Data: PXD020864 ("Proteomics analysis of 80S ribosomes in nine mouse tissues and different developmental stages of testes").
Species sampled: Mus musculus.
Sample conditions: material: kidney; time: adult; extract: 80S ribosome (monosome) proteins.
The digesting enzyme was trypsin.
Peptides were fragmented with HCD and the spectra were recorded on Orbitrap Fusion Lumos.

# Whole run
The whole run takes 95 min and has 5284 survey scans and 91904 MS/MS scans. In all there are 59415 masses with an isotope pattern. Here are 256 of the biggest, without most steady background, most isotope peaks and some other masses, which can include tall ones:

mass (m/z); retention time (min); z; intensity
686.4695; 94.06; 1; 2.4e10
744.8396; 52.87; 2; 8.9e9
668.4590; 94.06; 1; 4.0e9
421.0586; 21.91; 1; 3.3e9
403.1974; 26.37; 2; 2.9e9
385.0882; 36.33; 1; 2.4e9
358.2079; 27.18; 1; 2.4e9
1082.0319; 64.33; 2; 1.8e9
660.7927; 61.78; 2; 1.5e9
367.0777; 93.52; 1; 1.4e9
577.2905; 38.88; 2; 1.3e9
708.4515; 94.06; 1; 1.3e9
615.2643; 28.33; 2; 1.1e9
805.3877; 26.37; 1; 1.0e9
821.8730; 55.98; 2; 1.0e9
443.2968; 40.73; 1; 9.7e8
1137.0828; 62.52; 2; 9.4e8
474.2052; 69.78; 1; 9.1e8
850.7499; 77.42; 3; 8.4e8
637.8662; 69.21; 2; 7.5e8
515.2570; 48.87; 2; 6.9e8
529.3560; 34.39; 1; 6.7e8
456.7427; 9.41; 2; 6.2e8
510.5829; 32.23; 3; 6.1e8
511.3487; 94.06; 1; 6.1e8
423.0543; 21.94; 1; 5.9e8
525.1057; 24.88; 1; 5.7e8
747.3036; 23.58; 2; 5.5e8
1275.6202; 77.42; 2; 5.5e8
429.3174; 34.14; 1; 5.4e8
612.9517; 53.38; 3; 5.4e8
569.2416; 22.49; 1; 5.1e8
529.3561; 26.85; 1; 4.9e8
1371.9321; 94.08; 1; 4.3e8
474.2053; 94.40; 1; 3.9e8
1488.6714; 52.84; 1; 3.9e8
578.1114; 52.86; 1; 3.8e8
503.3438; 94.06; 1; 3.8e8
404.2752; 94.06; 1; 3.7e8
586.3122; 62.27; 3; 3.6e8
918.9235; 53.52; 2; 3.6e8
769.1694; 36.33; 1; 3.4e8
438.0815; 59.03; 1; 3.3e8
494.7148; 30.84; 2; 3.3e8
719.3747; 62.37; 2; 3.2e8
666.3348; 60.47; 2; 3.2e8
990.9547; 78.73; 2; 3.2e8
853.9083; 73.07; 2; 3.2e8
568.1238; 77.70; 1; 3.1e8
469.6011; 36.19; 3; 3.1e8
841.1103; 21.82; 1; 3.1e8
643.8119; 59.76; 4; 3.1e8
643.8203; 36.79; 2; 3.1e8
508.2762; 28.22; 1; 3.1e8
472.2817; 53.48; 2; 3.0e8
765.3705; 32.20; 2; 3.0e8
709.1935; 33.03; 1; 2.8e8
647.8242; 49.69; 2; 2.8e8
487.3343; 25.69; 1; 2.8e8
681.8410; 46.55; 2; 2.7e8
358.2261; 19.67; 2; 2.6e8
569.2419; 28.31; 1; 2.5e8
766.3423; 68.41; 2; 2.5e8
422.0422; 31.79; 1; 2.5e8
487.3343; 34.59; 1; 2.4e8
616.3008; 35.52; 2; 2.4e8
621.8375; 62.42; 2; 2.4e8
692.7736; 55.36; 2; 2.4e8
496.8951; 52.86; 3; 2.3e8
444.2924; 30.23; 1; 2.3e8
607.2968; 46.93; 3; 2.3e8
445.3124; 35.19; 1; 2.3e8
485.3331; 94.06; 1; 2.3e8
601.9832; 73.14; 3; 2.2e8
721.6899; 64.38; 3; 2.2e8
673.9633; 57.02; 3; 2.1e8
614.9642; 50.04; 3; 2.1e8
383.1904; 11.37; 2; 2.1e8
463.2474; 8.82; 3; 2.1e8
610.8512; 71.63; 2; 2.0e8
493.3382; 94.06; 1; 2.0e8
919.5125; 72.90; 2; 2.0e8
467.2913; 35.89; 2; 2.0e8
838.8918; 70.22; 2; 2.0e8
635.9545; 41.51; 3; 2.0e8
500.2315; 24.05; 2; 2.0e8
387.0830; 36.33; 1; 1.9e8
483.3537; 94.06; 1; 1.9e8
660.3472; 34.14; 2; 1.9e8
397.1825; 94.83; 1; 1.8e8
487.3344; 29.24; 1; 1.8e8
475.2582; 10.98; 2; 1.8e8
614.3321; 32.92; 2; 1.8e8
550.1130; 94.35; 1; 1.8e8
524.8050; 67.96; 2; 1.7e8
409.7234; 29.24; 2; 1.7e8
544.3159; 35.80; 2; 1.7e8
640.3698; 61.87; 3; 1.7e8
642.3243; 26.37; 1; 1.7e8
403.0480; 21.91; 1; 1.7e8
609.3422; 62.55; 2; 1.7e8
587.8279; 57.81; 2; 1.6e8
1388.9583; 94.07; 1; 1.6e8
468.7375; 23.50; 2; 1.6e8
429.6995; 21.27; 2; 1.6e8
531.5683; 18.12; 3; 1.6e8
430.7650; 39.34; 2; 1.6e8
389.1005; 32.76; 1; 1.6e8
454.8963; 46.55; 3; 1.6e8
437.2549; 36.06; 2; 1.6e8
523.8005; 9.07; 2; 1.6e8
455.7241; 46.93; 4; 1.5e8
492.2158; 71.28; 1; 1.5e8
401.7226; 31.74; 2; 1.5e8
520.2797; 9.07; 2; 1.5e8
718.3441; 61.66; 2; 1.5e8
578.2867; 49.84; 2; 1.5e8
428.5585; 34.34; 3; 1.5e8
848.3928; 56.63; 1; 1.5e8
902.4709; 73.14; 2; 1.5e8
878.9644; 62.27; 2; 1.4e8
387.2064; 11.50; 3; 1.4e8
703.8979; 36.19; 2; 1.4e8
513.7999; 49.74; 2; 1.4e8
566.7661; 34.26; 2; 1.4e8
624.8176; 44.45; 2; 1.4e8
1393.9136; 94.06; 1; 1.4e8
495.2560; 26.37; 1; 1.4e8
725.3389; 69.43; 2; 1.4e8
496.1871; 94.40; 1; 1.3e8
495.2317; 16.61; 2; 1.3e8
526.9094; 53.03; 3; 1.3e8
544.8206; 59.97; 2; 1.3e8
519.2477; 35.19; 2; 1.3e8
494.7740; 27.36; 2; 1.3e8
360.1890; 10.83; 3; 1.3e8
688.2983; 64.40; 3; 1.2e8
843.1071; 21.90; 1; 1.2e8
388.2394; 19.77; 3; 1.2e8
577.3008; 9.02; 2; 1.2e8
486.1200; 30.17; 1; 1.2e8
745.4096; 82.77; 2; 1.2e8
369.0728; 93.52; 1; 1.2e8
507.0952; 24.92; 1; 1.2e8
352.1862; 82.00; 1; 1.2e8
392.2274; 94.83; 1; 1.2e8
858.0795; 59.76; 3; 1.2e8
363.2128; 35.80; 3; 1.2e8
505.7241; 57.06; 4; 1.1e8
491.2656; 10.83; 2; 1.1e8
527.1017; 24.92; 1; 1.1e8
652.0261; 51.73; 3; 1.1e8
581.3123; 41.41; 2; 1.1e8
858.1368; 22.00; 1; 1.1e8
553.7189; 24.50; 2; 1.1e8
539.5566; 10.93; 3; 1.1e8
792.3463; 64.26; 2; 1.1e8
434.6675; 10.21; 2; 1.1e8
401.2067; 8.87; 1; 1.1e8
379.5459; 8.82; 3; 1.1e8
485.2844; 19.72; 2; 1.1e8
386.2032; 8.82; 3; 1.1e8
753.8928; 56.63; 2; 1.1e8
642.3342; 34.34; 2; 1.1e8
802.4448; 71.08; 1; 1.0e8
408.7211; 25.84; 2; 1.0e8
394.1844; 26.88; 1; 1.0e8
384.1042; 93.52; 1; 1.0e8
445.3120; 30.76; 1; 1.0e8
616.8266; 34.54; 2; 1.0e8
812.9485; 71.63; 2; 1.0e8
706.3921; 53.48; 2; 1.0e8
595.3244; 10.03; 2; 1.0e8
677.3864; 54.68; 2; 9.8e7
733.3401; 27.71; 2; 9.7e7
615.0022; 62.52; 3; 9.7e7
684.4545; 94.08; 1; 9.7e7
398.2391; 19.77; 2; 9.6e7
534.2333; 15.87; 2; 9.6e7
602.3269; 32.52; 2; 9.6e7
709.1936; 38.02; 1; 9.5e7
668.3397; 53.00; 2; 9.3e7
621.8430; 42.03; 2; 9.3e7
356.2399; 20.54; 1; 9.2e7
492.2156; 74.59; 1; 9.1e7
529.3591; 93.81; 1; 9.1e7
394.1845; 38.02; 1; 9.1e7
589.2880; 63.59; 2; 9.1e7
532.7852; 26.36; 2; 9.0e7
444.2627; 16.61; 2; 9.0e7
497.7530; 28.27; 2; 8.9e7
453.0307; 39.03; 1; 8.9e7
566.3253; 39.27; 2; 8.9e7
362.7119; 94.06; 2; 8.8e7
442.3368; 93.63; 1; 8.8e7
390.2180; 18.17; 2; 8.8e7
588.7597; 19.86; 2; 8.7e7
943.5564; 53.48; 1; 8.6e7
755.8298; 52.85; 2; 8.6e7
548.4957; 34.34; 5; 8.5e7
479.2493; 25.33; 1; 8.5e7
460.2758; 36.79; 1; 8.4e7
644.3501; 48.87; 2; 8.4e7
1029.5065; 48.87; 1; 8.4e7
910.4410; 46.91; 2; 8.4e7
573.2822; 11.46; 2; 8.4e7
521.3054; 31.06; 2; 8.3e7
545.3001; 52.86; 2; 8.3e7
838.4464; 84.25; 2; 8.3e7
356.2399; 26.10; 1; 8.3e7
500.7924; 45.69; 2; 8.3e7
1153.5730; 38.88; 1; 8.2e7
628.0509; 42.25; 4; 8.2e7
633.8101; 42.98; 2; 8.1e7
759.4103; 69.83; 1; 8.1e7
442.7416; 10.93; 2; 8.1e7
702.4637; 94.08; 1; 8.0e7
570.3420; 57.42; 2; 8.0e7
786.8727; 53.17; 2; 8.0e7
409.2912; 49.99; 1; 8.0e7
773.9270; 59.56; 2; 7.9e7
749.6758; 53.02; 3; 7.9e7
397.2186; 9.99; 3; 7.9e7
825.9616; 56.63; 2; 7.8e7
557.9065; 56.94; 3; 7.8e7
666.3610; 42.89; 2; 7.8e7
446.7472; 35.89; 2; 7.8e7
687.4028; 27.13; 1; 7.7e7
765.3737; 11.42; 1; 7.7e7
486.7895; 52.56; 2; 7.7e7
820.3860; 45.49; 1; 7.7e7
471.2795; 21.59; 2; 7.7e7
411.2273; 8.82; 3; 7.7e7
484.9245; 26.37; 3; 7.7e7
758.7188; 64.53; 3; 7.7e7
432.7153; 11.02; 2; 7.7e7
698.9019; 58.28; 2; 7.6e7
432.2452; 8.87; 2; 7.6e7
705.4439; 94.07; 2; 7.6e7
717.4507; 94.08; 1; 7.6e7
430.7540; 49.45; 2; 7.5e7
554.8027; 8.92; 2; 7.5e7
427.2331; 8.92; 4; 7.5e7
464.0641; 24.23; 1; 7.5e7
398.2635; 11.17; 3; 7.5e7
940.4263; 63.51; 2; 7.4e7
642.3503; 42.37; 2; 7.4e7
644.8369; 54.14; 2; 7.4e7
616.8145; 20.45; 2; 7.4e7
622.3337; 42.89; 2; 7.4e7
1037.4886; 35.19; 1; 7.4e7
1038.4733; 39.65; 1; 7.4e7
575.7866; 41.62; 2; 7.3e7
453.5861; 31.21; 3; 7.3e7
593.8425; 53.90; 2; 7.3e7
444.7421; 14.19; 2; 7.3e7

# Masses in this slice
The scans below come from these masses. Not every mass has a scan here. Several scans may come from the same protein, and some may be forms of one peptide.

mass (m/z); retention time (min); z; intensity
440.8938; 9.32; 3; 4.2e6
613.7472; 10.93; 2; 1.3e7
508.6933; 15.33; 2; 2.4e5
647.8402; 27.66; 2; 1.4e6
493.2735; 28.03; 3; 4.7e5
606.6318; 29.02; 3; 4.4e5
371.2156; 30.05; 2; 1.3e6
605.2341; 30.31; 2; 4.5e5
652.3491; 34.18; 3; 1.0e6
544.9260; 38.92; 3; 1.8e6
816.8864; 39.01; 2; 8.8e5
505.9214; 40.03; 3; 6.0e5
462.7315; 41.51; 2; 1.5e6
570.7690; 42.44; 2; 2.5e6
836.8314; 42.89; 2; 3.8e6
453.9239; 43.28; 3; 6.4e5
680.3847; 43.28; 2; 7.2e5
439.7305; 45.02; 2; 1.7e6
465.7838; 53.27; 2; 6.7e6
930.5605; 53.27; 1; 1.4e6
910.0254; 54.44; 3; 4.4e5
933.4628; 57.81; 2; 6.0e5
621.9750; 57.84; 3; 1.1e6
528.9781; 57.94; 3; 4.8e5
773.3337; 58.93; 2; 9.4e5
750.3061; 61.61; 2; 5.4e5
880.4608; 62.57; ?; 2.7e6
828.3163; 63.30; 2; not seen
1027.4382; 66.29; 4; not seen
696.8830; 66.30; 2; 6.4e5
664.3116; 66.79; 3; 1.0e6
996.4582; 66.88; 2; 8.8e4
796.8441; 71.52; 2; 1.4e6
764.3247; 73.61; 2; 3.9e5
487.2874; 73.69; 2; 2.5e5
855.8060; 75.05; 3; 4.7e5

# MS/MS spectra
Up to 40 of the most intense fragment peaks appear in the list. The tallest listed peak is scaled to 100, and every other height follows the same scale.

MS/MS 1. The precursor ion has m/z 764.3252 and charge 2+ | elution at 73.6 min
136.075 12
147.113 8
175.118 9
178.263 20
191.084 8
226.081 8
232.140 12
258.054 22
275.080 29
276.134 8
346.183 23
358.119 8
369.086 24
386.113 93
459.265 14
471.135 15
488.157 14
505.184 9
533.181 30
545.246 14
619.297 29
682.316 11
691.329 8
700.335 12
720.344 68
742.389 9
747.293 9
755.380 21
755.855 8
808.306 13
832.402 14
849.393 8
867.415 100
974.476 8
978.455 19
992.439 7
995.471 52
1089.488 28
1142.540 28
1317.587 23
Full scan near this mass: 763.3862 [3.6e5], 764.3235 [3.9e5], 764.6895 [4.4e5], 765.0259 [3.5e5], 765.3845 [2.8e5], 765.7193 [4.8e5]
Candidates: {"C(+57.02)NQ(-17.03)FQFTC(+57.02)LNGR": "70%"}
Source protein: Low-density lipoprotein receptor-related protein 2 (Lrp2, A2ARV4), if the peptide is right
Peak identities: {"175.118": "y1", "226.081": "int. NQ(-17.03)", "232.140": "y2", "258.054": "b2-NH3", "275.080": "b2", "276.134": "int. FQ", "346.183": "y3", "358.119": "a3", "369.086": "b3-NH3", "386.113": "b3", "459.265": "y4", "505.184": "a4", "533.181": "b4", "619.297": "y5", "720.344": "y6", "808.306": "b6", "867.415": "y7", "995.471": "y8", "1142.540": "y9"}

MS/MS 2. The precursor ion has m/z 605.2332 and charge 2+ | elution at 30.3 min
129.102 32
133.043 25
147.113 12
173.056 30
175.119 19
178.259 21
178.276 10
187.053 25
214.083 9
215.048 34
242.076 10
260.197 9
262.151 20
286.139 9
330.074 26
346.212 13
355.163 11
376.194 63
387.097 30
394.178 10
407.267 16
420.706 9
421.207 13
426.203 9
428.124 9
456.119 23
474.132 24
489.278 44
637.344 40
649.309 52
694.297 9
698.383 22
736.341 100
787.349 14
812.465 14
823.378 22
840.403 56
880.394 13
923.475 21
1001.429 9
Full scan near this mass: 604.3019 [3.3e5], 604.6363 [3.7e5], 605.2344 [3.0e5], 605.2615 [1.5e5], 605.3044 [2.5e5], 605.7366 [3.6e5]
Candidates: {"C(+39.99)ADGSSC(+57.02)INSR": "75%"}
Source protein: Low-density lipoprotein receptor-related protein 2 (Lrp2, A2ARV4), if the peptide is right
Peak identities: {"133.043": "Imm-C(cam)", "173.056": "int. DG", "175.119": "y1", "187.053": "a2", "215.048": "b2", "262.151": "y2", "330.074": "b3", "376.194": "y3", "387.097": "b4", "456.119": "b5-H2O", "474.132": "b5", "489.278": "y4", "649.309": "y5", "736.341": "y6", "823.378": "y7", "880.394": "y8"}

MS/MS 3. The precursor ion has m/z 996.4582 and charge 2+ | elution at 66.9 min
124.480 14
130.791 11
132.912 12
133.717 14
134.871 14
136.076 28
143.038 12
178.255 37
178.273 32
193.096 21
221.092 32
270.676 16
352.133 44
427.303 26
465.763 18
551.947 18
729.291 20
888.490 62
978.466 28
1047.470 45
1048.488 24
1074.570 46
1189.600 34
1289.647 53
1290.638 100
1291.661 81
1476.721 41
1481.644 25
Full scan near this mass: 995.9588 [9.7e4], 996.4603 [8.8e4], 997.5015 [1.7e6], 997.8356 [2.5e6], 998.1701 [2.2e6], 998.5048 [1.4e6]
Candidates: {"GYMYWTDWGTNAKIER isolated at M+1": "90%"}
Source protein: Low-density lipoprotein receptor-related protein 2 (Lrp2, A2ARV4)
Peak identities: {"136.076": "Imm-Y", "193.096": "a2", "221.092": "b2", "352.133": "b3", "888.490": "y8", "1074.570": "y9", "1189.600": "y10", "1290.638": "y11", "1476.721": "y12"}

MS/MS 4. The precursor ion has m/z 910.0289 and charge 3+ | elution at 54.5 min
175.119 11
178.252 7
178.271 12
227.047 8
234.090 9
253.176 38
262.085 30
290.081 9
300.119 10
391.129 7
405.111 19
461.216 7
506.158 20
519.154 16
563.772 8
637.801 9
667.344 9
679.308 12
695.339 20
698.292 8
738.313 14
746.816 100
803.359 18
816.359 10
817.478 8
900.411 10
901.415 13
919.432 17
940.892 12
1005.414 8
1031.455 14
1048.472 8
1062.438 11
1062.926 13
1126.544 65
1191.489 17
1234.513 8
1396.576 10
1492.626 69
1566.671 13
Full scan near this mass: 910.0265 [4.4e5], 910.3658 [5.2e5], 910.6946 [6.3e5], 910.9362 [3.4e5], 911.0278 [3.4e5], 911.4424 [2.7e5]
Candidates: {"TC(+57.02)EDVNEC(+57.02)DIPGFC(+57.02)SQHC(+57.02)VNMR": "99%"}
Source protein: Low-density lipoprotein receptor-related protein 2 (Lrp2, A2ARV4)
Peak identities: {"175.119": "y1", "234.090": "a2", "262.085": "b2", "290.081": "int. C(+57.02)E", "391.129": "b3", "405.111": "int. C(+57.02)ED", "506.158": "b4", "519.154": "int. NEC(+57.02)D", "679.308": "y5", "698.292": "y11++", "738.313": "y12-NH3++", "746.816": "y12++", "803.359": "y13++", "816.359": "y6", "940.892": "y15++", "1005.414": "y16++", "1031.455": "y8", "1062.438": "y17++", "1191.489": "y9", "1492.626": "y12"}

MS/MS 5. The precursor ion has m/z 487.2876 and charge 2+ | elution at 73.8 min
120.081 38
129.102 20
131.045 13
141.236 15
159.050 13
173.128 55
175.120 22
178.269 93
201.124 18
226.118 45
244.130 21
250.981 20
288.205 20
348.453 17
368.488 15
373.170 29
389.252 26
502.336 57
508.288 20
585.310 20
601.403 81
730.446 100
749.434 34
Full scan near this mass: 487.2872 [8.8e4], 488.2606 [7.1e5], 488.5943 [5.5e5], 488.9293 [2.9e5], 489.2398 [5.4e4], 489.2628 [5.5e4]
Candidates: {"(+43.01)-SIEVLTLR": "90%"}
Source protein: Low-density lipoprotein receptor-related protein 2 (Lrp2, A2ARV4)
Peak identities: {"131.045": "b1", "175.120": "y1", "226.118": "b2-H2O", "244.130": "b2", "288.205": "y2", "373.170": "b3", "389.252": "y3", "502.336": "y4", "601.403": "y5", "730.446": "y6"}

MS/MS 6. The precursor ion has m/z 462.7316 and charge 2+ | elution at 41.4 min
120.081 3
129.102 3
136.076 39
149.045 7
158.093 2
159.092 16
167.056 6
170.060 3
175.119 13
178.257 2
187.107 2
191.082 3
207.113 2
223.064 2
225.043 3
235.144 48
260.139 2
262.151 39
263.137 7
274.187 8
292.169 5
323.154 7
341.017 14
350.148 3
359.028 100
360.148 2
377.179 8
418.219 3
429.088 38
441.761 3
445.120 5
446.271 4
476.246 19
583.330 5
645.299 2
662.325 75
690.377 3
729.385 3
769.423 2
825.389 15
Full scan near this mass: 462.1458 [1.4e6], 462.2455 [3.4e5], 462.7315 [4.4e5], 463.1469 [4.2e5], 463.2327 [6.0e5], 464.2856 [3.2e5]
Candidates: {"VYWVDSR": "95%"}
Source protein: Low-density lipoprotein receptor-related protein 2 (Lrp2, A2ARV4)
Peak identities: {"136.076": "Imm-Y", "158.093": "y1-NH3", "159.092": "Imm-W", "175.119": "y1", "235.144": "a2", "262.151": "y2", "263.137": "b2", "323.154": "y5-NH3++", "350.148": "int. YW", "360.148": "y3-NH3", "377.179": "y3", "476.246": "y4", "645.299": "b5-H2O", "662.325": "y5", "825.389": "y6"}

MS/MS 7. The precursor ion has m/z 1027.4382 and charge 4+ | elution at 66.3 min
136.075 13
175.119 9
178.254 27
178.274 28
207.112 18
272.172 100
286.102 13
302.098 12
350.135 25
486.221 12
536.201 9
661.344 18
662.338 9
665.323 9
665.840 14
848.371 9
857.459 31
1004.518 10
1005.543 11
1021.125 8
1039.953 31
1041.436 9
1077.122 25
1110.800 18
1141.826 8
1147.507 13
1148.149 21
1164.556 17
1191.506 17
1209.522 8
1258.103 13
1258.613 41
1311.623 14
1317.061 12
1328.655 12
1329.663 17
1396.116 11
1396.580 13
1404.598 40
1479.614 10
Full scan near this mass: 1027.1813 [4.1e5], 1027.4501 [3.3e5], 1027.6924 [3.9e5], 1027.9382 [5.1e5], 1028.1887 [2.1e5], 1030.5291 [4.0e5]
Candidates: {"AYDADLQTGTNYC(+57.02)SQTTHPNGDC(+57.02)SHFC(+57.02)FPVPNFQR isolated at M+1": "85%"}
Source protein: Low-density lipoprotein receptor-related protein 2 (Lrp2, A2ARV4)
Peak identities: {"136.075": "Imm-Y", "175.119": "y1", "207.112": "a2", "302.098": "int. DAD", "350.135": "b3", "536.201": "b5", "661.344": "y5", "848.371": "y13++", "857.459": "y7", "1004.518": "y8", "1039.953": "y17++", "1164.556": "y9", "1209.522": "y20++", "1311.623": "y10", "1317.061": "y22++"}

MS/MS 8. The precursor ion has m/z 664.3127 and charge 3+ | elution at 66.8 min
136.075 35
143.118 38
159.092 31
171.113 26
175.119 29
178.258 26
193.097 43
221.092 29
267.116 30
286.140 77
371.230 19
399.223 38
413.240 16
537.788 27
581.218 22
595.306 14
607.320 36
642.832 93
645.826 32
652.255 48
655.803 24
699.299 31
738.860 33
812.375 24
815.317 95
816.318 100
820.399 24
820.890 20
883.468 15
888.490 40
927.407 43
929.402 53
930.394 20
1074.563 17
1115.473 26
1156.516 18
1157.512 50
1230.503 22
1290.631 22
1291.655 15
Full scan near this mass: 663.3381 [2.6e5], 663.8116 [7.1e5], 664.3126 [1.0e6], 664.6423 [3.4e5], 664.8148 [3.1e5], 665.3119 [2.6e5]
Candidates: {"GYMYWTDWGTNAKIER": "90%"}
Source protein: Low-density lipoprotein receptor-related protein 2 (Lrp2, A2ARV4)
Peak identities: {"136.075": "Imm-Y", "159.092": "Imm-W", "175.119": "y1", "193.097": "a2", "221.092": "b2", "371.230": "int. KIE", "537.788": "y9++", "595.306": "y10++", "645.826": "y11++", "738.860": "y12++", "820.399": "y13++", "888.490": "y8", "1074.563": "y9", "1290.631": "y11"}

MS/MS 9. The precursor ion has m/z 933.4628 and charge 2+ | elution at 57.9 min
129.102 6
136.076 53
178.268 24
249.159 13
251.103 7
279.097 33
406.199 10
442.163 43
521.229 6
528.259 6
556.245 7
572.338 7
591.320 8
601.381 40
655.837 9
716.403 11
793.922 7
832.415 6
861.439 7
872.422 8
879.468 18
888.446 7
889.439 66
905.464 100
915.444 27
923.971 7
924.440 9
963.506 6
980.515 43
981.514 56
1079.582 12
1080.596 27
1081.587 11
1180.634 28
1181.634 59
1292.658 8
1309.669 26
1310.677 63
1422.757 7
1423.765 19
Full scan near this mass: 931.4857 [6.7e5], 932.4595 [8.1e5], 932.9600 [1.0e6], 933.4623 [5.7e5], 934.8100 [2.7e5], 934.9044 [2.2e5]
Candidates: {"YDYIETVTYDGIQRK isolated at M+2": "99%"}
Source protein: Low-density lipoprotein receptor-related protein 2 (Lrp2, A2ARV4)
Peak identities: {"129.102": "y1-H2O", "136.076": "Imm-Y", "251.103": "a2", "279.097": "b2", "406.199": "int. YIE", "442.163": "b3", "601.381": "y5", "716.403": "y6", "879.468": "y7", "980.515": "y8", "981.514": "y8 isotope", "1079.582": "y9", "1180.634": "y10", "1181.634": "y10 isotope", "1292.658": "y11-NH3", "1309.669": "y11", "1310.677": "y11 isotope", "1422.757": "y12", "1423.765": "y12 isotope"}

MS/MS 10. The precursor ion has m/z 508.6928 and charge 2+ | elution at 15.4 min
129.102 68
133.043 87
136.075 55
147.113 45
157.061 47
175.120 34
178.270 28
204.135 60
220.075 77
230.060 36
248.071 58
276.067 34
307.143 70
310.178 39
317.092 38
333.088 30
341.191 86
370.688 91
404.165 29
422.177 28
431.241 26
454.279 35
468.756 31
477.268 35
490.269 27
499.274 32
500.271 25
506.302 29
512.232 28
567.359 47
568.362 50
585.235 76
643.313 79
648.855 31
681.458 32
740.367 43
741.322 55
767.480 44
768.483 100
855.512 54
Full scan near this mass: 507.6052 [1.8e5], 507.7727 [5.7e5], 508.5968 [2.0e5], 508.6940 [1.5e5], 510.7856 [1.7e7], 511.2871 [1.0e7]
Candidates: {"C(+57.02)DGVYDC(+57.02)K": "99%"}
Source protein: Low-density lipoprotein receptor-related protein 2 (Lrp2, A2ARV4)
Peak identities: {"129.102": "y1-H2O", "133.043": "a1", "136.075": "Imm-Y", "147.113": "y1", "248.071": "a2", "276.067": "b2", "307.143": "y2", "333.088": "b3", "404.165": "y3-H2O", "422.177": "y3", "585.235": "y4", "741.322": "y6"}
Likely also present: C(+57.02)SSILLHGK/2 at m/z 507.77, with y2 204.135, y3 341.191, y4 454.279, y5 567.359, y7 767.480

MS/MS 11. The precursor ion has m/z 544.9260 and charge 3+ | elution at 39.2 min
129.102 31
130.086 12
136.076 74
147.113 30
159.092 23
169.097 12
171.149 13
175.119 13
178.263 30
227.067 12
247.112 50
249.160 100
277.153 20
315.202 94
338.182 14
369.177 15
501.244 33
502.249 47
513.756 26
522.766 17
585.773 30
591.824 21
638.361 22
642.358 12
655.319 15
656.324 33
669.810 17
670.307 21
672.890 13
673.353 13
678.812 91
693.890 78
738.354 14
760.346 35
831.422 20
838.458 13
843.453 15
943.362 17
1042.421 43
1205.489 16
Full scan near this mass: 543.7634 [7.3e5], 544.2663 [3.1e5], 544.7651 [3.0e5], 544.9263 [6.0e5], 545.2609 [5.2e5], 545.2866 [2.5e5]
Candidates: {"LYWSDHGTDSGVPAK": "99%"}
Source protein: Low-density lipoprotein receptor-related protein 2 (Lrp2, A2ARV4)
Peak identities: {"129.102": "y1-H2O", "130.086": "y1-NH3", "136.076": "Imm-Y", "147.113": "y1", "159.092": "Imm-W", "169.097": "int. PA", "249.160": "a2", "277.153": "b2", "315.202": "y3", "585.773": "y12++", "656.324": "y7-NH3", "669.810": "y13-H2O++", "670.307": "y13-H2O++ isotope", "673.353": "y7", "678.812": "y13++", "760.346": "y14++", "831.422": "y9"}

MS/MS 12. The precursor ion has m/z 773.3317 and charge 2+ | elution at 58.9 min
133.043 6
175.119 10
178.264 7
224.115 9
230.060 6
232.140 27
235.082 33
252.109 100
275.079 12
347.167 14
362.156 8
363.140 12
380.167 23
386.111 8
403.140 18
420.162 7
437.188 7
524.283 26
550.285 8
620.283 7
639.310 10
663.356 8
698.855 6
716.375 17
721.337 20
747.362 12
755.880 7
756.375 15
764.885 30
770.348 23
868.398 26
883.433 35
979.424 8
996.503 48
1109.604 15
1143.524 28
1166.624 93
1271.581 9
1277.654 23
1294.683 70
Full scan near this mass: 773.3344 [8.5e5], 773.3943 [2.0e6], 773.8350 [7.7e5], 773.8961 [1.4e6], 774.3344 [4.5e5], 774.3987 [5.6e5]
Candidates: {"C(+57.02)NQFQFTC(+57.02)LN(+0.98)GR": "99%"}
Source protein: Low-density lipoprotein receptor-related protein 2 (Lrp2, A2ARV4)
Peak identities: {"133.043": "a1", "175.119": "y1", "232.140": "y2", "275.079": "b2", "347.167": "y3", "386.111": "b3-NH3", "403.140": "b3", "620.283": "y5", "868.398": "y7", "979.424": "y8-NH3", "1143.524": "y9", "1271.581": "y10"}

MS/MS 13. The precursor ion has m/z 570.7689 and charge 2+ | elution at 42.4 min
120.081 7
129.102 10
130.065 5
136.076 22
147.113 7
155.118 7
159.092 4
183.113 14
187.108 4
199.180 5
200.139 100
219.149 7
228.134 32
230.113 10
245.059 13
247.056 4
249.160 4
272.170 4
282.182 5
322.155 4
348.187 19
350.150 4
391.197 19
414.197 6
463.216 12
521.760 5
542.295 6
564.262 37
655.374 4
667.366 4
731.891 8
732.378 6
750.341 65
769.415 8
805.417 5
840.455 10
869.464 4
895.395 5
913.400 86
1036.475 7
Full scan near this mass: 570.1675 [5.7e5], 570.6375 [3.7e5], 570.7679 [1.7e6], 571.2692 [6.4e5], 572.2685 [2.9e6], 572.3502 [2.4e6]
Candidates: {"NLYWTDGGSK": "99%"}
Source protein: Low-density lipoprotein receptor-related protein 2 (Lrp2, A2ARV4)
Peak identities: {"129.102": "y1-H2O", "136.076": "Imm-Y", "147.113": "y1", "159.092": "Imm-W", "200.139": "a2", "228.134": "b2", "322.155": "int. YW-CO", "348.187": "y4", "350.150": "int. YW", "391.197": "b3", "463.216": "y5", "564.262": "y6", "750.341": "y7", "895.395": "y8-H2O", "913.400": "y8"}

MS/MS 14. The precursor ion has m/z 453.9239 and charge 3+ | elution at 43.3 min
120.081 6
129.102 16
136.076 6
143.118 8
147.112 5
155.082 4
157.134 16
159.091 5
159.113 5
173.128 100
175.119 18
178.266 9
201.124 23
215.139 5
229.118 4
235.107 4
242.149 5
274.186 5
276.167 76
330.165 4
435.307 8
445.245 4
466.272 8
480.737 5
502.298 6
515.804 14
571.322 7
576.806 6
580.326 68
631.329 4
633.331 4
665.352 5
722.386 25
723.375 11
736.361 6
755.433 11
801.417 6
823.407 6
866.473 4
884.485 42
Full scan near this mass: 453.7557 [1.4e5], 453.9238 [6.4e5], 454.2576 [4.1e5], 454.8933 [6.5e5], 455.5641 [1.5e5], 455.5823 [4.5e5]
Candidates: {"SIEVLTLRGDTR": "90%"}
Source protein: Low-density lipoprotein receptor-related protein 2 (Lrp2, A2ARV4)
Peak identities: {"173.128": "a2", "175.119": "y1", "201.124": "b2", "215.139": "int. LT", "229.118": "int. EV", "276.167": "y2", "330.165": "b3", "466.272": "y8++", "515.804": "y9++", "571.322": "y10-H2O++", "580.326": "y10++", "801.417": "y7-NH3"}

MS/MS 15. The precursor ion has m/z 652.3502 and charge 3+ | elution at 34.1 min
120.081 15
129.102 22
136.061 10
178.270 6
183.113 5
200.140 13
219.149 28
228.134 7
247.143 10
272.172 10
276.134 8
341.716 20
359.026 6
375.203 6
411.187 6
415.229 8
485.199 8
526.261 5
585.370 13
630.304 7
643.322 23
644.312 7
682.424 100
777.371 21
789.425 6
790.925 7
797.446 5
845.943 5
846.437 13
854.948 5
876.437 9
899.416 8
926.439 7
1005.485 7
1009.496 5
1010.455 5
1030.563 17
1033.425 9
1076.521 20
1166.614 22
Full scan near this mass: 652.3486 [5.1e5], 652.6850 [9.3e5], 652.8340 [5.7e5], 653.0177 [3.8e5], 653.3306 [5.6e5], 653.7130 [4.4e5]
Candidates: {"VFQASKQPGNTDPPTVIR": "90%"}
Source protein: Low-density lipoprotein receptor-related protein 2 (Lrp2, A2ARV4)
Peak identities: {"120.081": "Imm-F", "219.149": "a2", "247.143": "b2", "276.134": "int. FQ", "341.716": "y6++", "375.203": "b3", "411.187": "int. TDPP", "415.229": "int. QASK", "485.199": "int. PGNTD", "585.370": "y5", "682.424": "y6", "789.425": "b7", "790.925": "y15++", "797.446": "y7", "845.943": "y16-H2O++", "846.437": "y16-NH3++", "854.948": "y16++", "1166.614": "y11"}

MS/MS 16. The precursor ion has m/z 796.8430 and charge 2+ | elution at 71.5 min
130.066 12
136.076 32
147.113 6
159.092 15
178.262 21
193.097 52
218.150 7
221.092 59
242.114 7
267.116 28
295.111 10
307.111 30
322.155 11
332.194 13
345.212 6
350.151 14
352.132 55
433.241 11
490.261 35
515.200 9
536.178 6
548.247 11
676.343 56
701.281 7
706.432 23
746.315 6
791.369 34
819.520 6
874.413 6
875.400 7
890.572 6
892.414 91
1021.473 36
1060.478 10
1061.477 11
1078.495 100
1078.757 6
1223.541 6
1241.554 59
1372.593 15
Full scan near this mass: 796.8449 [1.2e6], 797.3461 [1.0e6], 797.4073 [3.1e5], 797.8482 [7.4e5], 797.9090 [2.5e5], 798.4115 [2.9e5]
Candidates: {"GYMYWTDWGTNAK": "99%"}
Source protein: Low-density lipoprotein receptor-related protein 2 (Lrp2, A2ARV4)
Peak identities: {"136.076": "Imm-Y", "147.113": "y1", "159.092": "Imm-W", "193.097": "a2", "218.150": "y2", "221.092": "b2", "267.116": "int. YM-CO", "295.111": "int. YM", "322.155": "int. YW-CO", "332.194": "y3", "350.151": "int. YW", "352.132": "b3", "433.241": "y4", "490.261": "y5", "515.200": "b4", "676.343": "y6", "701.281": "b5", "791.369": "y7", "874.413": "y8-H2O", "875.400": "y8-NH3", "892.414": "y8", "1060.478": "y9-H2O", "1061.477": "y9-NH3", "1078.495": "y9", "1223.541": "y10-H2O", "1241.554": "y10", "1372.593": "y11"}

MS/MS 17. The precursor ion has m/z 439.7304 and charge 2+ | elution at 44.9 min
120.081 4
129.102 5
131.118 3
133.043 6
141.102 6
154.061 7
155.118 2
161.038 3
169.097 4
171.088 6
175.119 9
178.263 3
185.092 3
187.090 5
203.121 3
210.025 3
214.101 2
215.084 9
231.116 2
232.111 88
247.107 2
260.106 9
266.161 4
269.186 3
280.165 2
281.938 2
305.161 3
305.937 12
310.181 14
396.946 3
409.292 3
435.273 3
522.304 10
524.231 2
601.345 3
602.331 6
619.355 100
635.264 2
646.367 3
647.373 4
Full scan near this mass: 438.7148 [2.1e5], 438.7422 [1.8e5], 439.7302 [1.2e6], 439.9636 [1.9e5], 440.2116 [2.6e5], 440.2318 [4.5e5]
Candidates: {"C(+57.02)VPSIFR": "95%"}
Source protein: Low-density lipoprotein receptor-related protein 2 (Lrp2, A2ARV4)
Peak identities: {"120.081": "Imm-F", "133.043": "a1", "175.119": "y1", "185.092": "int. PS", "232.111": "a2", "260.106": "b2", "305.161": "y2-NH3", "310.181": "y5++", "435.273": "y3", "522.304": "y4", "601.345": "y5-H2O", "602.331": "y5-NH3", "619.355": "y5"}

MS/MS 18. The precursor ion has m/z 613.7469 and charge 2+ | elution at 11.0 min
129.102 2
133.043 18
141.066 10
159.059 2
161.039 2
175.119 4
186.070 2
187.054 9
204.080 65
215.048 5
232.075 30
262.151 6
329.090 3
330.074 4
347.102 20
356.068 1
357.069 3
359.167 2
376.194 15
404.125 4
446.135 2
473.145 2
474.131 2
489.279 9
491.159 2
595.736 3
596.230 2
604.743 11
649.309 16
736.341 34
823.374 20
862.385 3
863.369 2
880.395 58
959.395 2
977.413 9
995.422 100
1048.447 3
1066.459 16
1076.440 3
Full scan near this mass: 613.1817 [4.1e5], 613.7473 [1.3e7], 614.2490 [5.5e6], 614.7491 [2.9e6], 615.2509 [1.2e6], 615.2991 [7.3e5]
Candidates: {"C(+57.02)ADGSSC(+57.02)INSR": "99%"}
Source protein: Low-density lipoprotein receptor-related protein 2 (Lrp2, A2ARV4)
Peak identities: {"133.043": "a1", "175.119": "y1", "204.080": "a2", "232.075": "b2", "262.151": "y2", "329.090": "b3-H2O", "347.102": "b3", "359.167": "y3-NH3", "376.194": "y3", "404.125": "b4", "473.145": "b5-H2O", "489.279": "y4", "491.159": "b5", "604.743": "prec-H2O++", "649.309": "y5", "736.341": "y6", "823.374": "y7", "862.385": "y8-H2O", "863.369": "y8-NH3", "880.395": "y8", "977.413": "y9-H2O", "995.422": "y9", "1048.447": "y10-H2O", "1066.459": "y10"}

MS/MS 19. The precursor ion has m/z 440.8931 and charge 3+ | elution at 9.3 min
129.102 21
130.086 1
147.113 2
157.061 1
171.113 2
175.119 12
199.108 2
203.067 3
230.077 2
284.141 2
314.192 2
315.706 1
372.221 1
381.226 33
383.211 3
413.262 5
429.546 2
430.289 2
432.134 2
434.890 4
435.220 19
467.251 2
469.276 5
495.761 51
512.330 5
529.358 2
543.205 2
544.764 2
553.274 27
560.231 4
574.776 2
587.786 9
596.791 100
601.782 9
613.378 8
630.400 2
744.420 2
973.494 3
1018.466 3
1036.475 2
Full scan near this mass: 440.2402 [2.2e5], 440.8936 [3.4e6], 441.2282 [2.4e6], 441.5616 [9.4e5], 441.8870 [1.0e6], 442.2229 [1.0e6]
Candidates: {"KSDGGDMTVVRR": "99%"}
Source protein: Low-density lipoprotein receptor-related protein 2 (Lrp2, A2ARV4)
Peak identities: {"175.119": "y1", "199.108": "b2-NH3", "203.067": "int. SD", "230.077": "int. DGG", "314.192": "y2-NH3", "315.706": "y5++", "372.221": "y6-H2O++", "381.226": "y6++", "413.262": "y3-NH3", "430.289": "y3", "434.890": "prec-H2O+++", "435.220": "prec-NH3+++", "467.251": "y8++", "495.761": "y9++", "512.330": "y4-NH3", "529.358": "y4", "543.205": "b6-NH3", "544.764": "y10-NH3++", "553.274": "y10++", "560.231": "b6", "587.786": "y11-H2O++", "596.791": "y11++", "613.378": "y5-NH3", "630.400": "y5", "744.420": "y6-NH3", "973.494": "y9-NH3"}

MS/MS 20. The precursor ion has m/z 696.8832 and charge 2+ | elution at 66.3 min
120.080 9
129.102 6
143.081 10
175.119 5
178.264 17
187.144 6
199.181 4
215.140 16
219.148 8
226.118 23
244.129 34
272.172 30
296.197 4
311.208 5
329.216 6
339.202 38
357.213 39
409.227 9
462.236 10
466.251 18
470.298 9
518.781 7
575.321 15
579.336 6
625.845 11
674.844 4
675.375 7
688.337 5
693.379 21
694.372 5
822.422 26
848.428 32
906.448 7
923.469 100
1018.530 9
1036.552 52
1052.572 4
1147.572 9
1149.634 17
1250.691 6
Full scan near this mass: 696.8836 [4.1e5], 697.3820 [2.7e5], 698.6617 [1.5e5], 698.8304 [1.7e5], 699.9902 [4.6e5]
Candidates: {"(+43.01)-VTLITENLGHPR": "85%"}
Source protein: Low-density lipoprotein receptor-related protein 2 (Lrp2, A2ARV4)
Peak identities: {"143.081": "b1", "175.119": "y1", "187.144": "int. TL-CO", "215.140": "int. TL", "226.118": "b2-H2O", "244.129": "b2", "272.172": "y2", "329.216": "a3", "339.202": "b3-H2O", "357.213": "b3", "409.227": "y3", "462.236": "y8++", "466.251": "y4", "470.298": "b4", "518.781": "y9++", "575.321": "y10++", "579.336": "y5", "625.845": "y11++", "693.379": "y6", "822.422": "y7", "906.448": "y8-NH3", "923.469": "y8", "1036.552": "y9", "1149.634": "y10", "1250.691": "y11"}

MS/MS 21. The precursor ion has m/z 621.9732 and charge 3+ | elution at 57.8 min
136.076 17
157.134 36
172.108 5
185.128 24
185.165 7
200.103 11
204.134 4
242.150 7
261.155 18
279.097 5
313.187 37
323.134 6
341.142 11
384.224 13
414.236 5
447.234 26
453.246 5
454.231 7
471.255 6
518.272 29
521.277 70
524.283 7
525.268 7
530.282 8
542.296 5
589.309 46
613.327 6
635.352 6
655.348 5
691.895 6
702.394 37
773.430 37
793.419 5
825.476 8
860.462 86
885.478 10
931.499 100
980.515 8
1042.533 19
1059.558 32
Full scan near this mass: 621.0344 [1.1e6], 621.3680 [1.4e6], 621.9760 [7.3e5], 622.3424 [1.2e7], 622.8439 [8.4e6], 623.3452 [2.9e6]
Candidates: {"YDYIETVTYDGIQRK": "60%"}
Source protein: Low-density lipoprotein receptor-related protein 2 (Lrp2, A2ARV4), if the peptide is right
Peak identities: {"136.076": "Imm-Y", "279.097": "b2", "655.348": "y11++", "793.419": "y13++", "980.515": "y8"}
Likely also present: ALQASALAAWGGK/2 at m/z 622.34, with b2 185.128, y2 204.134, y3 261.155, b3 313.187, b4 384.224, y4 447.234, b5 471.255, y5 518.272, b6 542.296, y6 589.309, y7 702.394, y8 773.430, y9 860.462, y10 931.499, y11 1059.558

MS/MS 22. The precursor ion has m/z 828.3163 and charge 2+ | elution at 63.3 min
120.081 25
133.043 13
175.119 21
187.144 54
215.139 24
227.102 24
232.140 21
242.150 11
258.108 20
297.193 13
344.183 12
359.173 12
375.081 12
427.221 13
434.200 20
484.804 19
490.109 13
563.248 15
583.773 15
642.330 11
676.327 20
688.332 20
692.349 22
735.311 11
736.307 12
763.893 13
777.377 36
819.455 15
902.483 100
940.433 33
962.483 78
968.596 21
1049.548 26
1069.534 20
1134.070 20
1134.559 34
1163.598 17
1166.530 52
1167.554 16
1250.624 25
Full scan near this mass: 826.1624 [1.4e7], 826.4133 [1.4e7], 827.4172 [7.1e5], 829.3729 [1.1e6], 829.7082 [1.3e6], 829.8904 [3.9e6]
Candidates: {"C(+39.99)AC(+57.02)DPEYTLESDGR": "75%"}
Source protein: Low-density lipoprotein receptor-related protein 2 (Lrp2, A2ARV4), if the peptide is right
Peak identities: {"133.043": "Imm-C(cam)", "175.119": "y1", "232.140": "y2", "344.183": "int. TLE", "375.081": "b3", "434.200": "y4", "490.109": "b4", "563.248": "y5", "583.773": "y10++", "676.327": "y6", "777.377": "y7", "940.433": "y8", "1166.530": "y10"}

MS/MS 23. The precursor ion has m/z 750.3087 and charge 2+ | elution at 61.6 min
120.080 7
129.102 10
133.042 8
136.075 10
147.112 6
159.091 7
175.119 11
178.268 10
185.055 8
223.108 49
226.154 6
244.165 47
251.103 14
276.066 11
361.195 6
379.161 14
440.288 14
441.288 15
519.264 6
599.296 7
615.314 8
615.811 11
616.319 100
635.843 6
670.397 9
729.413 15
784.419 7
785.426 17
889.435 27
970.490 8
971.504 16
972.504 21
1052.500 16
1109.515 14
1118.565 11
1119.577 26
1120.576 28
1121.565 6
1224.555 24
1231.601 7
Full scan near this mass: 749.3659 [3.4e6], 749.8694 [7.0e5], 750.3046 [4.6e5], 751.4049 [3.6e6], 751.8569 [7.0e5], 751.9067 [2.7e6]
Candidates: {"C(+57.02)DN(+0.98)GYC(+57.02)IPASWR": "98%"}
Source protein: Low-density lipoprotein receptor-related protein 2 (Lrp2, A2ARV4)
Peak identities: {"133.042": "a1", "136.075": "Imm-Y", "159.091": "Imm-W", "175.119": "y1", "276.066": "b2", "361.195": "y2", "519.264": "y4", "599.296": "y5-NH3", "616.319": "y5", "729.413": "y6", "889.435": "y7", "1052.500": "y8", "1109.515": "y9", "1224.555": "y10"}

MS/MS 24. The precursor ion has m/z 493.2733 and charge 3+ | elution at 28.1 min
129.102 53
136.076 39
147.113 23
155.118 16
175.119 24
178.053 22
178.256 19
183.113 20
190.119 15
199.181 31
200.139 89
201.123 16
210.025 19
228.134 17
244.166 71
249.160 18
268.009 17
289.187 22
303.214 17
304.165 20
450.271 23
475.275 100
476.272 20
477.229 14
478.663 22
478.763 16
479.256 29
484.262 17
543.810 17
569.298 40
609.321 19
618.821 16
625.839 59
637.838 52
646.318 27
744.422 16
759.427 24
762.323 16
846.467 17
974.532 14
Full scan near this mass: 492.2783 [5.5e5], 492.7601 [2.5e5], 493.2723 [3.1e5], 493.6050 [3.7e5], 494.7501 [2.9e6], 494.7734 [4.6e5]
Candidates: {"NIIYQQKIDGTGK": "99%"}
Source protein: Low-density lipoprotein receptor-related protein 2 (Lrp2, A2ARV4)
Peak identities: {"129.102": "y1-H2O", "136.076": "Imm-Y", "147.113": "y1", "200.139": "a2", "228.134": "b2", "477.229": "y5", "478.763": "y9-H2O++", "479.256": "y9-NH3++", "569.298": "y10++", "625.839": "y11++", "637.838": "b11++", "846.467": "y8", "974.532": "y9"}

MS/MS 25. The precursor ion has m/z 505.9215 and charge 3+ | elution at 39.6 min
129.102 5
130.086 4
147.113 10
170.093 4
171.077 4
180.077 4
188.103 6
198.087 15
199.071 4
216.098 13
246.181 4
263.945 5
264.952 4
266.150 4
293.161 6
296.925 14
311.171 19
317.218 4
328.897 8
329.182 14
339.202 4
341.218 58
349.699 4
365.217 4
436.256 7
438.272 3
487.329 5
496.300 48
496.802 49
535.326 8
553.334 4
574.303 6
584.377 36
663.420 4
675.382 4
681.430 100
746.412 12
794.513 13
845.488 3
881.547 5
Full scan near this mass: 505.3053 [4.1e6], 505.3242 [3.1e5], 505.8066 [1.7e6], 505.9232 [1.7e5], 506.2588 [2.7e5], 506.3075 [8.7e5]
Candidates: {"HRVFWTDPMQAK": "60%"}
Source protein: Low-density lipoprotein receptor-related protein 2 (Lrp2, A2ARV4), if the peptide is right
Peak identities: {"129.102": "y1-H2O", "130.086": "y1-NH3", "147.113": "y1", "329.182": "y3-NH3", "574.303": "y5"}
Likely also present: QSLPPGLAVK/2 at m/z 505.31, with b2 216.098, y2 246.181, y3 317.218, y6 584.377, y7 681.430, y8 794.513, y9 881.547

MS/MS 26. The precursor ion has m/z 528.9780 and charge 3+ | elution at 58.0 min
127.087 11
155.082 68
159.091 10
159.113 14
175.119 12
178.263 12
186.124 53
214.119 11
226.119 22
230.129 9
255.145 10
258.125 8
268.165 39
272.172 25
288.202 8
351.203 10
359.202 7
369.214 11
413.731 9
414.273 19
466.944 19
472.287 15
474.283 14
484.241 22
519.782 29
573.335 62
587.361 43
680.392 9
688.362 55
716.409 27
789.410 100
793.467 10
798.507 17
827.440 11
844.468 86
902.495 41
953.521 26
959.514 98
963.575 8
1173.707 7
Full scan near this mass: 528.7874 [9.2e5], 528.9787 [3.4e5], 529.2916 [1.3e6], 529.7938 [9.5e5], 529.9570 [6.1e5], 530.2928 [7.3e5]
Candidates: {"SVPQPLGIIAIHPSR": "85%"}
Source protein: Low-density lipoprotein receptor-related protein 2 (Lrp2, A2ARV4)
Peak identities: {"159.113": "a2", "175.119": "y1", "359.202": "y3", "466.944": "y13+++", "587.361": "y11++", "680.392": "y6", "793.467": "y7", "963.575": "y9", "1173.707": "y11"}

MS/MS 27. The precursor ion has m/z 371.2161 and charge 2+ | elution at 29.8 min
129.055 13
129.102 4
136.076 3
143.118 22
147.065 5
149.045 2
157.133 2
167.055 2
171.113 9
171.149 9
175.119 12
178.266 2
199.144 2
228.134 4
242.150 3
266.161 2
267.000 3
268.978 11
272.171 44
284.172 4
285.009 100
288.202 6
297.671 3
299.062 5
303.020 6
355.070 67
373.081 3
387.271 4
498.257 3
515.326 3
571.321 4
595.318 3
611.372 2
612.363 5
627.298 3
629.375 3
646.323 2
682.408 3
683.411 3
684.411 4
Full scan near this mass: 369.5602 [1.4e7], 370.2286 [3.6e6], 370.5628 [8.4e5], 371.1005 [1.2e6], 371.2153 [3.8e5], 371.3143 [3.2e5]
Candidates: {"GLALDPR": "95%"}
Source protein: Low-density lipoprotein receptor-related protein 2 (Lrp2, A2ARV4)
Peak identities: {"143.118": "a2", "171.113": "b2", "175.119": "y1", "242.150": "b3", "272.171": "y2", "571.321": "y5"}

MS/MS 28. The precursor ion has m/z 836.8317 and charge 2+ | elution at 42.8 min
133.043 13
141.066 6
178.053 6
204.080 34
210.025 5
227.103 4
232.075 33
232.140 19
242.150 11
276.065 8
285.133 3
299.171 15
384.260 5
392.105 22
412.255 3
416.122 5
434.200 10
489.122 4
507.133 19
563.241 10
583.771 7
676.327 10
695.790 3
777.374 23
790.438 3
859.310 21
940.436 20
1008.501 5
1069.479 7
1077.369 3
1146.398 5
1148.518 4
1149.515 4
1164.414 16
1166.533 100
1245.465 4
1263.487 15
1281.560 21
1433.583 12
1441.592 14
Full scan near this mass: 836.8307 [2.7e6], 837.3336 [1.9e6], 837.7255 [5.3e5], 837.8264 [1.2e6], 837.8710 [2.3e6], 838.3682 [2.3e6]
Candidates: {"C(+57.02)AC(+57.02)DPEYTLESDGR": "99%"}
Source protein: Low-density lipoprotein receptor-related protein 2 (Lrp2, A2ARV4)
Peak identities: {"133.043": "a1", "204.080": "a2", "227.103": "int. PE", "232.075": "b2", "232.140": "y2", "276.065": "int. C(+57.02)D", "392.105": "b3", "434.200": "y4", "489.122": "b4-H2O", "507.133": "b4", "563.241": "y5", "583.771": "y10++", "676.327": "y6", "777.374": "y7", "940.436": "y8", "1069.479": "y9", "1148.518": "y10-H2O", "1149.515": "y10-NH3", "1166.533": "y10", "1281.560": "y11", "1441.592": "y12"}

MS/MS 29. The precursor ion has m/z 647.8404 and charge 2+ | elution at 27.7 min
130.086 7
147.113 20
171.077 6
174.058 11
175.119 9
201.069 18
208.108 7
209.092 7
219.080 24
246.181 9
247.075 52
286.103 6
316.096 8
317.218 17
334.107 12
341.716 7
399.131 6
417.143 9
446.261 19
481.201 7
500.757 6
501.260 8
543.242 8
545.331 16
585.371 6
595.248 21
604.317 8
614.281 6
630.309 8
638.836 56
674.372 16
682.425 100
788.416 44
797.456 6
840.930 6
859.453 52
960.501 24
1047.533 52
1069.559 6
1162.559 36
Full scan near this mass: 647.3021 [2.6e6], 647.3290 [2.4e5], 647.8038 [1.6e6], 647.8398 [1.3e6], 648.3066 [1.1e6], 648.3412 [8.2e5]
Compared with scan 15, the neutral mass is about 660.36 Da lighter. The peaks in common include scan 15's y5, y6, y6++ and y7.
Candidates: {"QPGNTDPPTVIR": "90%"}
Source protein: Low-density lipoprotein receptor-related protein 2 (Lrp2, A2ARV4)
Peak identities: {"175.119": "y1", "208.108": "b2-H2O", "209.092": "b2-NH3", "341.716": "y6++", "481.201": "b5-NH3", "585.371": "y5", "595.248": "b6-H2O", "638.836": "prec-H2O++", "682.425": "y6", "797.456": "y7", "1069.559": "y10"}
Likely also present: MDSTANEVEAVK/2 at m/z 647.30, with y1 147.113, y2 246.181, b2 247.075, y3 317.218, b3 334.107, y4 446.261, y5 545.331, y6 674.372, y7 788.416, y8 859.453, y9 960.501, y10 1047.533, y11 1162.559

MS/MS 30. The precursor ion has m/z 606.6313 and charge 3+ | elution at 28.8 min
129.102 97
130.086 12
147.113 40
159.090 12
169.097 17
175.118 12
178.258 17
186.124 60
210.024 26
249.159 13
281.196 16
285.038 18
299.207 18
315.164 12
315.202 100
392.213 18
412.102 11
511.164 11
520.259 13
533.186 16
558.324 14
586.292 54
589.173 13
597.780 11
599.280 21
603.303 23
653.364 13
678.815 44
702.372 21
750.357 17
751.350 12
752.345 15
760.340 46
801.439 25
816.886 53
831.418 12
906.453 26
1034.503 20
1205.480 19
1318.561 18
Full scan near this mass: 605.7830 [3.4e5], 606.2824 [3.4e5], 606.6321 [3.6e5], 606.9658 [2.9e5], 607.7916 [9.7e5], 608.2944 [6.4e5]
Against scan 11, this peptide measures about 185.12 Da heavier. The peaks in common include that scan's y1, y3, y9, y13++ and y14++.
Candidates: {"GKLYWSDHGTDSGVPAK": "90%"}
Source protein: Low-density lipoprotein receptor-related protein 2 (Lrp2, A2ARV4)
Peak identities: {"129.102": "y1-H2O", "130.086": "y1-NH3", "147.113": "y1", "159.090": "Imm-W", "169.097": "b2-NH3", "186.124": "b2", "281.196": "b3-H2O", "299.207": "b3", "315.202": "y3", "558.324": "y6", "678.815": "y13++", "752.345": "b14++", "760.340": "y14++", "816.886": "y15++", "831.418": "y9"}

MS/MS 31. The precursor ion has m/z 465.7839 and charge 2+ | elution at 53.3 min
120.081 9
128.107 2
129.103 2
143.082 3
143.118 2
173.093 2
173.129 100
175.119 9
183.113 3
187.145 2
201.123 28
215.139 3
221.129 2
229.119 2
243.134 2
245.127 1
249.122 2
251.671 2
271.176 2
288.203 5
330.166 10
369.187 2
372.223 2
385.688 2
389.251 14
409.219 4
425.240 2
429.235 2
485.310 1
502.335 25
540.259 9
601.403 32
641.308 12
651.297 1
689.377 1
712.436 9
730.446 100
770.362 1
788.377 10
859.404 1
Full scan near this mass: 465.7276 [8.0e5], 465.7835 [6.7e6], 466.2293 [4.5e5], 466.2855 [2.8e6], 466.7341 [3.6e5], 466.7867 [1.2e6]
Against scan 5, the neutral mass is about 43.01 Da lighter. Shared peaks include that scan's y1, y2, y3, y4, y5 and y6. Shifted by that mass: scan 5's b2 to 201.123, b3 to 330.166.
Candidates: {"SIEVLTLR": "99%"}
Source protein: Low-density lipoprotein receptor-related protein 2 (Lrp2, A2ARV4)
Peak identities: {"173.129": "a2", "175.119": "y1", "183.113": "b2-H2O", "187.145": "int. LT-CO", "201.123": "b2", "215.139": "int. LT", "229.119": "int. EV", "243.134": "int. IE", "251.671": "y4++", "271.176": "y2-NH3", "288.203": "y2", "330.166": "b3", "372.223": "y3-NH3", "389.251": "y3", "429.235": "b4", "485.310": "y4-NH3", "502.335": "y4", "601.403": "y5", "712.436": "y6-H2O", "730.446": "y6"}

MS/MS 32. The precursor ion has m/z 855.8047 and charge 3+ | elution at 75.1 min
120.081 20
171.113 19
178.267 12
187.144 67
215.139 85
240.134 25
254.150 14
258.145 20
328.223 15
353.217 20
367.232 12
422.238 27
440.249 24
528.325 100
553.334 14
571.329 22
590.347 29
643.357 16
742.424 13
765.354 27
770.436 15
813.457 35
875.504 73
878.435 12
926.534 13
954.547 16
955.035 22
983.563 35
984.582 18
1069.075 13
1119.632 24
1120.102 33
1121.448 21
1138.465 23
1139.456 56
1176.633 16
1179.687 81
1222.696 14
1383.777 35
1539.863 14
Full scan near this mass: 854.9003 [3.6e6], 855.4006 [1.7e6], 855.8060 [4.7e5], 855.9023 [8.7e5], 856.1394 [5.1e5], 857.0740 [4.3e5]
Candidates: {"TLITNDGTPLGVGFPVGIAVDPARGK": "99%"}
Source protein: Low-density lipoprotein receptor-related protein 2 (Lrp2, A2ARV4)
Peak identities: {"120.081": "Imm-F", "171.113": "int. LG", "187.144": "a2", "215.139": "b2", "254.150": "int. PVG", "328.223": "b3", "367.232": "int. PLGV", "528.325": "y5", "590.347": "y12++", "643.357": "y6", "742.424": "y7", "770.436": "y16++", "813.457": "y8", "875.504": "y18++", "926.534": "y9", "954.547": "y20++", "983.563": "y10", "1069.075": "y22++", "1179.687": "y12", "1383.777": "y14", "1539.863": "y16"}

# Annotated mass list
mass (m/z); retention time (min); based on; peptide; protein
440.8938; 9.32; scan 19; KSDGGDMTVVRR; Lrp2
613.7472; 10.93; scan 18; C(+57.02)ADGSSC(+57.02)INSR; Lrp2
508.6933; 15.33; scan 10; C(+57.02)DGVYDC(+57.02)K; Lrp2
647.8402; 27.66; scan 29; QPGNTDPPTVIR; Lrp2
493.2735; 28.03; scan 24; NIIYQQKIDGTGK; Lrp2
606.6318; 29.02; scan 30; GKLYWSDHGTDSGVPAK; Lrp2
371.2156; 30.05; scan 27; GLALDPR; Lrp2
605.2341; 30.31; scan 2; C(+39.99)ADGSSC(+57.02)INSR (uncertain); Lrp2, if the peptide is right
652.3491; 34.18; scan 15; VFQASKQPGNTDPPTVIR; Lrp2
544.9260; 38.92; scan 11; LYWSDHGTDSGVPAK; Lrp2
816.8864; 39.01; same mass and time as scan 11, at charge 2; LYWSDHGTDSGVPAK; Lrp2
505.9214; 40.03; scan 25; HRVFWTDPMQAK (uncertain); Lrp2, if the peptide is right
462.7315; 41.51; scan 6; VYWVDSR; Lrp2
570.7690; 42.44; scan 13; NLYWTDGGSK; Lrp2
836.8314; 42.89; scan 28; C(+57.02)AC(+57.02)DPEYTLESDGR; Lrp2
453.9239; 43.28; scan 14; SIEVLTLRGDTR; Lrp2
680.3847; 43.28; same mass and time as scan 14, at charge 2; SIEVLTLRGDTR; Lrp2
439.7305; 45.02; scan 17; C(+57.02)VPSIFR; Lrp2
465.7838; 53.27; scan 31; SIEVLTLR; Lrp2
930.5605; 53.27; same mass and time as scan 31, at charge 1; SIEVLTLR; Lrp2
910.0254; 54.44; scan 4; TC(+57.02)EDVNEC(+57.02)DIPGFC(+57.02)SQHC(+57.02)VNMR; Lrp2
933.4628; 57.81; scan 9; YDYIETVTYDGIQRK isolated at M+2; Lrp2
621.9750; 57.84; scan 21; YDYIETVTYDGIQRK (uncertain); Lrp2, if the peptide is right
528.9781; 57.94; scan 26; SVPQPLGIIAIHPSR; Lrp2
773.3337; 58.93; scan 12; C(+57.02)NQFQFTC(+57.02)LN(+0.98)GR; Lrp2
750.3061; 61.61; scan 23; C(+57.02)DN(+0.98)GYC(+57.02)IPASWR; Lrp2
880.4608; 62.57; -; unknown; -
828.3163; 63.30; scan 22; C(+39.99)AC(+57.02)DPEYTLESDGR (uncertain); Lrp2, if the peptide is right
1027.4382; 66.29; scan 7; AYDADLQTGTNYC(+57.02)SQTTHPNGDC(+57.02)SHFC(+57.02)FPVPNFQR isolated at M+1; Lrp2
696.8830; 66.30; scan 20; (+43.01)-VTLITENLGHPR; Lrp2
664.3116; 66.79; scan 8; GYMYWTDWGTNAKIER; Lrp2
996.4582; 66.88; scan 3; GYMYWTDWGTNAKIER isolated at M+1; Lrp2
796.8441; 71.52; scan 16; GYMYWTDWGTNAK; Lrp2
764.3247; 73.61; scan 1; C(+57.02)NQ(-17.03)FQFTC(+57.02)LNGR (uncertain); Lrp2, if the peptide is right
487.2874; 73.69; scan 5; (+43.01)-SIEVLTLR; Lrp2
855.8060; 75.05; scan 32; TLITNDGTPLGVGFPVGIAVDPARGK; Lrp2

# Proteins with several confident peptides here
- Scans 3, 4, 5, 6, 7, 8, 9, 10, 11, 12, 13, 14, 15, 16, 17, 18, 19, 20, 23, 24, 26, 27, 28, 29, 30, 31 and 32: 25 peptides of Low-density lipoprotein receptor-related protein 2 (Lrp2, A2ARV4). These scans cover residues 35-46, 501-512, 570-591, 762-774, 796-805, 940-951, 961-995, 1037-1043, 1195-1205, 1208-1215, 1388-1409, 1414-1427, 1557-1563, 1683-1697, 1845-1856, 1860-1900, 2301-2318, 2520-2535 and 2701-2712 of its 4660 residues. Scans 1, 2, 21, 22 and 25 may belong here too.